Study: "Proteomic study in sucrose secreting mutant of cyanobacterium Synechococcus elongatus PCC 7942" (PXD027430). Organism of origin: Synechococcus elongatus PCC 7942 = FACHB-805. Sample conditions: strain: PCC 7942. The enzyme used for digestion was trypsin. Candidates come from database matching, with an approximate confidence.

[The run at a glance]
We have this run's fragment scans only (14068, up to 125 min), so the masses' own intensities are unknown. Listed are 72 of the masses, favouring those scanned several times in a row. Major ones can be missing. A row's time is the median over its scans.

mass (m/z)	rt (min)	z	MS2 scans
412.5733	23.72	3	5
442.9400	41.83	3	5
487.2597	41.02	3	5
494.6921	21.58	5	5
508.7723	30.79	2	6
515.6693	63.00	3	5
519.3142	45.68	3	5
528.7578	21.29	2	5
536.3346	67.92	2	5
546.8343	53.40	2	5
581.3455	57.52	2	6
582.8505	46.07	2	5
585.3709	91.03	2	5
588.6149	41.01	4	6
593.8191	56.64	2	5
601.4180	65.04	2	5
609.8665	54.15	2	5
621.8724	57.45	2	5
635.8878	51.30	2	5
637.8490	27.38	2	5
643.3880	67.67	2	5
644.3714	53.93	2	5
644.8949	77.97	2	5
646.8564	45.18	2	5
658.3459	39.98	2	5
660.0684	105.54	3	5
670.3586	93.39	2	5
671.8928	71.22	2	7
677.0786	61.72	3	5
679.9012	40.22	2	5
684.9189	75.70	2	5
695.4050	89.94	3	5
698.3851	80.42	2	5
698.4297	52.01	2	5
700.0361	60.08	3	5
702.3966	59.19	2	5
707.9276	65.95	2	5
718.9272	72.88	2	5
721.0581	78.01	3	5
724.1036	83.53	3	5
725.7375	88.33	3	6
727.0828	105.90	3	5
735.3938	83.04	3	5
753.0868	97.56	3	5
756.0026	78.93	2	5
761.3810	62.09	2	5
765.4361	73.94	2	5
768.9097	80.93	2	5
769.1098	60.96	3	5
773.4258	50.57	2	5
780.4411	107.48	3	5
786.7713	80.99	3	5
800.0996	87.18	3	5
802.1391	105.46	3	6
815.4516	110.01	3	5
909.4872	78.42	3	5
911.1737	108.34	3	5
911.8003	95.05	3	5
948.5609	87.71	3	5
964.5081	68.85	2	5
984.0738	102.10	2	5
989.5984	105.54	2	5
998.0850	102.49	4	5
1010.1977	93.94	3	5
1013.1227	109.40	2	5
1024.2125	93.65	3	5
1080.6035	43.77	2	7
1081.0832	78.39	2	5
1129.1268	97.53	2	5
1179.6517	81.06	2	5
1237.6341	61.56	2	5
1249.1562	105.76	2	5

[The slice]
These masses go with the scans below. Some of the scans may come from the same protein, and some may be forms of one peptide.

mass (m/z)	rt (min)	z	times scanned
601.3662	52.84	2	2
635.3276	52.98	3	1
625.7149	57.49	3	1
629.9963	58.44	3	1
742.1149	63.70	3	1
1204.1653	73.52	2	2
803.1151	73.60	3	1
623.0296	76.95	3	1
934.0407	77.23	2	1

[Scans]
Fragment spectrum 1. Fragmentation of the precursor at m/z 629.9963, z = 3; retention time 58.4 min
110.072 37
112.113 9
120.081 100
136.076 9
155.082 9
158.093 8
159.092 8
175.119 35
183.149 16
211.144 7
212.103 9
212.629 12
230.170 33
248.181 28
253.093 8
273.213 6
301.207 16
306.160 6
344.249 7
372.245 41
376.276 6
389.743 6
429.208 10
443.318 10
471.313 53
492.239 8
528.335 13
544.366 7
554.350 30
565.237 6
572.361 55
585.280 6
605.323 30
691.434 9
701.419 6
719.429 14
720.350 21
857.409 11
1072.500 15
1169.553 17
Annotation: 175.12 (y1), 306.16 (y2), 492.24 (y3), 605.32 (y4), 720.35 (y5), 857.41 (y6), 429.21 (y6^2), 1072.50 (y9), 1169.55 (y10), 585.28 (y10^2), 301.21 (b1), 372.25 (b2), 471.31 (b3), 572.36 (b4), 719.43 (b5), 158.09 (y1-17), 554.35 (b4-18), 701.42 (b5-18), 273.21 (a1), 344.25 (a2), 443.32 (a3), 544.37 (a4), 691.43 (a5), 155.08 (PG internal), 212.10 (PGG internal), 253.09 (HD internal), 565.24 (PGGTHD internal), 110.07 (imm(H)), 120.08 (imm(F)), 159.09 (imm(W)), 230.17 (tag ion)
Top candidate: (tmt)-AAVTFPGGTHDLWMR
Probability correct: 0.99
Runners-up: none found
From: Nitrate/nitrite binding protein NrtA (nrtA, P38043)

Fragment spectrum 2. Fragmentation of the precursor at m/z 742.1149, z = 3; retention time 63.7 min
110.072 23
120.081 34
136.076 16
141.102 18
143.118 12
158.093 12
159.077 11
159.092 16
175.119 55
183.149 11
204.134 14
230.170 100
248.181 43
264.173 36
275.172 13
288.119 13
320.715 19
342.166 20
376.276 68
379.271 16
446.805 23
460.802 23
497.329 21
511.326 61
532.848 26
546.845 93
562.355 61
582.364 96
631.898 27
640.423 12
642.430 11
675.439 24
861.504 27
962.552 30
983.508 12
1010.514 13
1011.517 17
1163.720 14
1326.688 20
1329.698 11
Annotation: 376.28 (y1), 562.36 (y2), 675.44 (y3), 861.50 (y5), 962.55 (y6), 379.27 (b3^2), 460.80 (b4^2), 511.33 (b5^2), 546.85 (b6^2), 1163.72 (b7), 582.36 (b7^2), 631.90 (b8^2), 159.08 (TG internal), 288.12 (TGE internal), 136.08 (imm(Y)), 159.09 (imm(W)), 230.17 (tag ion)
Top candidate: (tmt)-K(tmt)LGYTAAVTGELWK(tmt)
Probability correct: 0.99
Runners-up: none found
From: Nitrate/nitrite binding protein NrtA (nrtA, P38043)

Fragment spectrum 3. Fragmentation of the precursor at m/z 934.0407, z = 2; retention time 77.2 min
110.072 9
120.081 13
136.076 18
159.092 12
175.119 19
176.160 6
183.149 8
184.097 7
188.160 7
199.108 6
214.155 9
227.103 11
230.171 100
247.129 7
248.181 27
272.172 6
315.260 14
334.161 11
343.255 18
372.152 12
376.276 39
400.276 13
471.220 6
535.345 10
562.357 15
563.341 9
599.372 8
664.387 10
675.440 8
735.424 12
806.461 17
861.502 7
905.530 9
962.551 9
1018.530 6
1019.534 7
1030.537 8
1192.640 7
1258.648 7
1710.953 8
Against scan 2, the neutral mass is about 357.26 Da lighter. Shared peaks include that scan's y1, y2, y3, y5 and y6. Shifted by that mass: that scan's b7 to 806.46 (b6 here).
Annotation: 376.28 (y1), 562.36 (y2), 675.44 (y3), 861.50 (y5), 962.55 (y6), 343.26 (b1), 400.28 (b2), 563.34 (b3), 664.39 (b4), 735.42 (b5), 806.46 (b6), 905.53 (b7), 1192.64 (b10), 315.26 (a1), 535.35 (a3), 136.08 (imm(Y)), 159.09 (imm(W)), 230.17 (tag ion)
Top candidate: (tmt)-LGYTAAVTGELWK(tmt)
Probability correct: 0.99
Runners-up: none found
From: Nitrate/nitrite binding protein NrtA (nrtA, P38043)

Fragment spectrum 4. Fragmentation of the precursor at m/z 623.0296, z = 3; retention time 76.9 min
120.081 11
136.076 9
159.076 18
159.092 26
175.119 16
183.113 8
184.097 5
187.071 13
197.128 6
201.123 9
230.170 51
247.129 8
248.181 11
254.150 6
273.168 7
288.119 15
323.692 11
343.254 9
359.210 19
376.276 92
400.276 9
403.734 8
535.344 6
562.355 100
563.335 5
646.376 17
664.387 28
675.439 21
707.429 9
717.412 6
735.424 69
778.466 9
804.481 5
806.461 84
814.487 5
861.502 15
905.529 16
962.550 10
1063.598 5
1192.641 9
Same neutral mass as scan 3, in a different charge state and at about the same time. The peaks in common include that scan's b6, b7, b10, y1, y2, y3, y5 and y6.
Annotation: 376.28 (y1), 562.36 (y2), 675.44 (y3), 804.48 (y4), 861.50 (y5), 962.55 (y6), 343.25 (b1), 400.28 (b2), 563.34 (b3), 664.39 (b4), 735.42 (b5), 806.46 (b6), 905.53 (b7), 1063.60 (b9), 1192.64 (b10), 273.17 (y2-17^2), 646.38 (b4-18), 717.41 (b5-18), 535.34 (a3), 707.43 (a5), 778.47 (a6), 159.08 (TG internal), 183.11 (VT-18 internal), 187.07 (GE internal), 201.12 (VT internal), 288.12 (TGE internal), 136.08 (imm(Y)), 159.09 (imm(W)), 230.17 (tag ion)
Top candidate: (tmt)-LGYTAAVTGELWK(tmt)
Probability correct: 0.99
Runners-up: none found
From: Nitrate/nitrite binding protein NrtA (nrtA, P38043)

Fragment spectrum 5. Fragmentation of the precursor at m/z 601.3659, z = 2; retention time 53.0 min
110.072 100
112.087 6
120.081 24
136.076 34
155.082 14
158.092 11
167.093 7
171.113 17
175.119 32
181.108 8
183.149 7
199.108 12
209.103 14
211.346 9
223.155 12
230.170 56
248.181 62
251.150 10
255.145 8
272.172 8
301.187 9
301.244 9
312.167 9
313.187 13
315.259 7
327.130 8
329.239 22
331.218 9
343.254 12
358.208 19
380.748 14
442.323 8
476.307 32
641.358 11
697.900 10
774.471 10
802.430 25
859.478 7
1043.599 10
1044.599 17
Annotation: 175.12 (y1), 272.17 (y2), 859.48 (y8), 343.25 (b1), 442.32 (b2), 774.47 (b5), 158.09 (y1-17), 255.15 (y2-17), 312.17 (y3-17), 315.26 (a1), 112.09 (imm(R-17)), 120.08 (imm(F)), 230.17 (tag ion)
Top candidate: (tmt)-LVFQGVGPR
Probability correct: 0.99
Runners-up: none found
From: Cobalamin synthesis protein cobW-like (Synpcc7942_0827, Q31Q10)

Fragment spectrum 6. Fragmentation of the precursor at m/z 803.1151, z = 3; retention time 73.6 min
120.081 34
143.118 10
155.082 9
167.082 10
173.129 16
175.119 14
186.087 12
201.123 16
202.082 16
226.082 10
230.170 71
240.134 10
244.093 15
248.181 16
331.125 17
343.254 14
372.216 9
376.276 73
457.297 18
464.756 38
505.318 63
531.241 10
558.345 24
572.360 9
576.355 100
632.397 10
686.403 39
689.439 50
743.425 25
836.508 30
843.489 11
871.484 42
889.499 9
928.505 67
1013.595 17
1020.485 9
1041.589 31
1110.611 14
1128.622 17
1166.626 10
Annotation: 376.28 (y1), 505.32 (y2), 576.36 (y3), 689.44 (y4), 836.51 (y5), 1166.63 (y8), 343.25 (b1), 457.30 (b2), 558.35 (b3), 686.40 (b4), 743.43 (b5), 871.48 (b6), 928.51 (b7), 1041.59 (b8), 1128.62 (b9), 1110.61 (b9-18), 843.49 (a6), 1013.60 (a8), 173.13 (IS-28 internal), 186.09 (QG internal), 201.12 (IS internal), 202.08 (SN internal), 226.08 (NE-18 internal), 244.09 (NE internal), 331.13 (SNE internal), 120.08 (imm(F)), 230.17 (tag ion)
Top candidate: (tmt)-LNTQGQGISLSNEFLAEK(tmt)
Probability correct: 0.99
Runners-up: none found
From: Nitrate/nitrite binding protein NrtA (nrtA, P38043)

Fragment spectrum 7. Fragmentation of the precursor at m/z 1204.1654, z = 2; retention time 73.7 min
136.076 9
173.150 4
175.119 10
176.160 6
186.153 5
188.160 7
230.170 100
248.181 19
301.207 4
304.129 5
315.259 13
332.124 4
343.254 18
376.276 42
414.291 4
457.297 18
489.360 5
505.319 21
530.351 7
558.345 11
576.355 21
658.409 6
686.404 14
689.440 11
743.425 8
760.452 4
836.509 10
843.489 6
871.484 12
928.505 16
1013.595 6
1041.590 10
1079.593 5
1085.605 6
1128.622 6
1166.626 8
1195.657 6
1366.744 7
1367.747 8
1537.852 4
Same neutral mass as scan 6, at another charge and at about the same time. Shared peaks include that scan's b8, b9, y1, y2, y3, y4, y5 and y8.
Annotation: 376.28 (y1), 505.32 (y2), 576.36 (y3), 689.44 (y4), 836.51 (y5), 1079.59 (y7), 1166.63 (y8), 1366.74 (y10), 343.25 (b1), 457.30 (b2), 558.35 (b3), 686.40 (b4), 743.43 (b5), 871.48 (b6), 928.51 (b7), 1041.59 (b8), 1128.62 (b9), 315.26 (a1), 530.35 (a3), 658.41 (a4), 843.49 (a6), 1013.60 (a8), 1195.66 (p-17^2), 230.17 (tag ion), 1367.75 (y10 13C)
Top candidate: (tmt)-LNTQGQGISLSNEFLAEK(tmt)
Probability correct: 0.99
Runners-up: none found
From: Nitrate/nitrite binding protein NrtA (nrtA, P38043)

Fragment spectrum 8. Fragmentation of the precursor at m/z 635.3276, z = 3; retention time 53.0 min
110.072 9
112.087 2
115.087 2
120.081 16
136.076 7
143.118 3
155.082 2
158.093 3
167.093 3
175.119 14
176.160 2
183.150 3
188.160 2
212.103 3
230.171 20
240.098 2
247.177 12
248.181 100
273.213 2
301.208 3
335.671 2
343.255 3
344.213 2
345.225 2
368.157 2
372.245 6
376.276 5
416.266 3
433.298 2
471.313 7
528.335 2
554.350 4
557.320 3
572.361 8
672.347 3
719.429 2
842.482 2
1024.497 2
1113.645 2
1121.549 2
Relative to scan 1, the neutral mass is about 15.99 Da heavier. The peaks in common include that scan's b1, b2, b3, b4, b5 and y1.
Annotation: 175.12 (y1), 301.21 (b1), 372.25 (b2), 471.31 (b3), 572.36 (b4), 719.43 (b5), 158.09 (y1-17), 557.32 (y4-64), 672.35 (y5-64), 1024.50 (y9-64), 1121.55 (y10-64), 554.35 (b4-18), 273.21 (a1), 212.10 (PGG internal), 110.07 (imm(H)), 112.09 (imm(R-17)), 120.08 (imm(F)), 230.17 (tag ion)
Top candidate: (tmt)-AAVTFPGGTHDLWM(ox)R
Probability correct: 0.85
Runners-up: something unlisted (confidence 0.15)
From: Nitrate/nitrite binding protein NrtA (nrtA, P38043)

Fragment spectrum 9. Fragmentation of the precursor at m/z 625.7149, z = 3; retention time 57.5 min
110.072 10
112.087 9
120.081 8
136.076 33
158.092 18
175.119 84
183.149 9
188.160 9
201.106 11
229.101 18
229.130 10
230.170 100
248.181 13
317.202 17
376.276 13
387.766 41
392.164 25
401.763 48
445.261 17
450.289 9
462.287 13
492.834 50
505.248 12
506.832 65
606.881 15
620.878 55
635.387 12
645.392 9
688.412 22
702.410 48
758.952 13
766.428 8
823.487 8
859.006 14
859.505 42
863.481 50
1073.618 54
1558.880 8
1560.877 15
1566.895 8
Annotation: 175.12 (y1), 635.39 (y5), 766.43 (y6), 863.48 (y7), 1073.62 (y9), 317.20 (b1), 445.26 (b2), 401.76 (b3^2), 450.29 (b4^2), 506.83 (b5^2), 620.88 (b7^2), 702.41 (b8^2), 758.95 (b9^2), 158.09 (y1-17), 229.13 (y2-17), 201.11 (PM-28 internal), 229.10 (PM internal), 392.16 (PMY internal), 505.25 (LPMY internal), 112.09 (imm(R-17)), 136.08 (imm(Y)), 230.17 (tag ion)
Top candidate: (tmt)-SQK(tmt)PLPMYILAR
Probability correct: 0.99
Runners-up: none found
From: Nitrate/nitrite binding protein NrtA (nrtA, P38043)

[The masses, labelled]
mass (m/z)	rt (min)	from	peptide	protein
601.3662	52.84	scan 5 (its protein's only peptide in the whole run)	(tmt)-LVFQGVGPR	Cobalamin synthesis protein cobW-like (Q31Q10) (rests on one peptide)
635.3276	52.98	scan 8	(tmt)-AAVTFPGGTHDLWM(ox)R	nrtA
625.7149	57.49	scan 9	(tmt)-SQK(tmt)PLPMYILAR	nrtA
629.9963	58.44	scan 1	(tmt)-AAVTFPGGTHDLWMR	nrtA
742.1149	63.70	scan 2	(tmt)-K(tmt)LGYTAAVTGELWK(tmt)	nrtA
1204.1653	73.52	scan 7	(tmt)-LNTQGQGISLSNEFLAEK(tmt)	nrtA
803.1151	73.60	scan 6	(tmt)-LNTQGQGISLSNEFLAEK(tmt)	nrtA
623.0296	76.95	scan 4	(tmt)-LGYTAAVTGELWK(tmt)	nrtA
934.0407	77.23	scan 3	(tmt)-LGYTAAVTGELWK(tmt)	nrtA

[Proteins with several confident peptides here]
- Scans 1, 2, 3, 4, 6, 7, 8 and 9: 5 peptides of Nitrate/nitrite binding protein NrtA (nrtA, P38043). These scans cover residues 133-162, 186-200 and 250-263 of its 443 residues.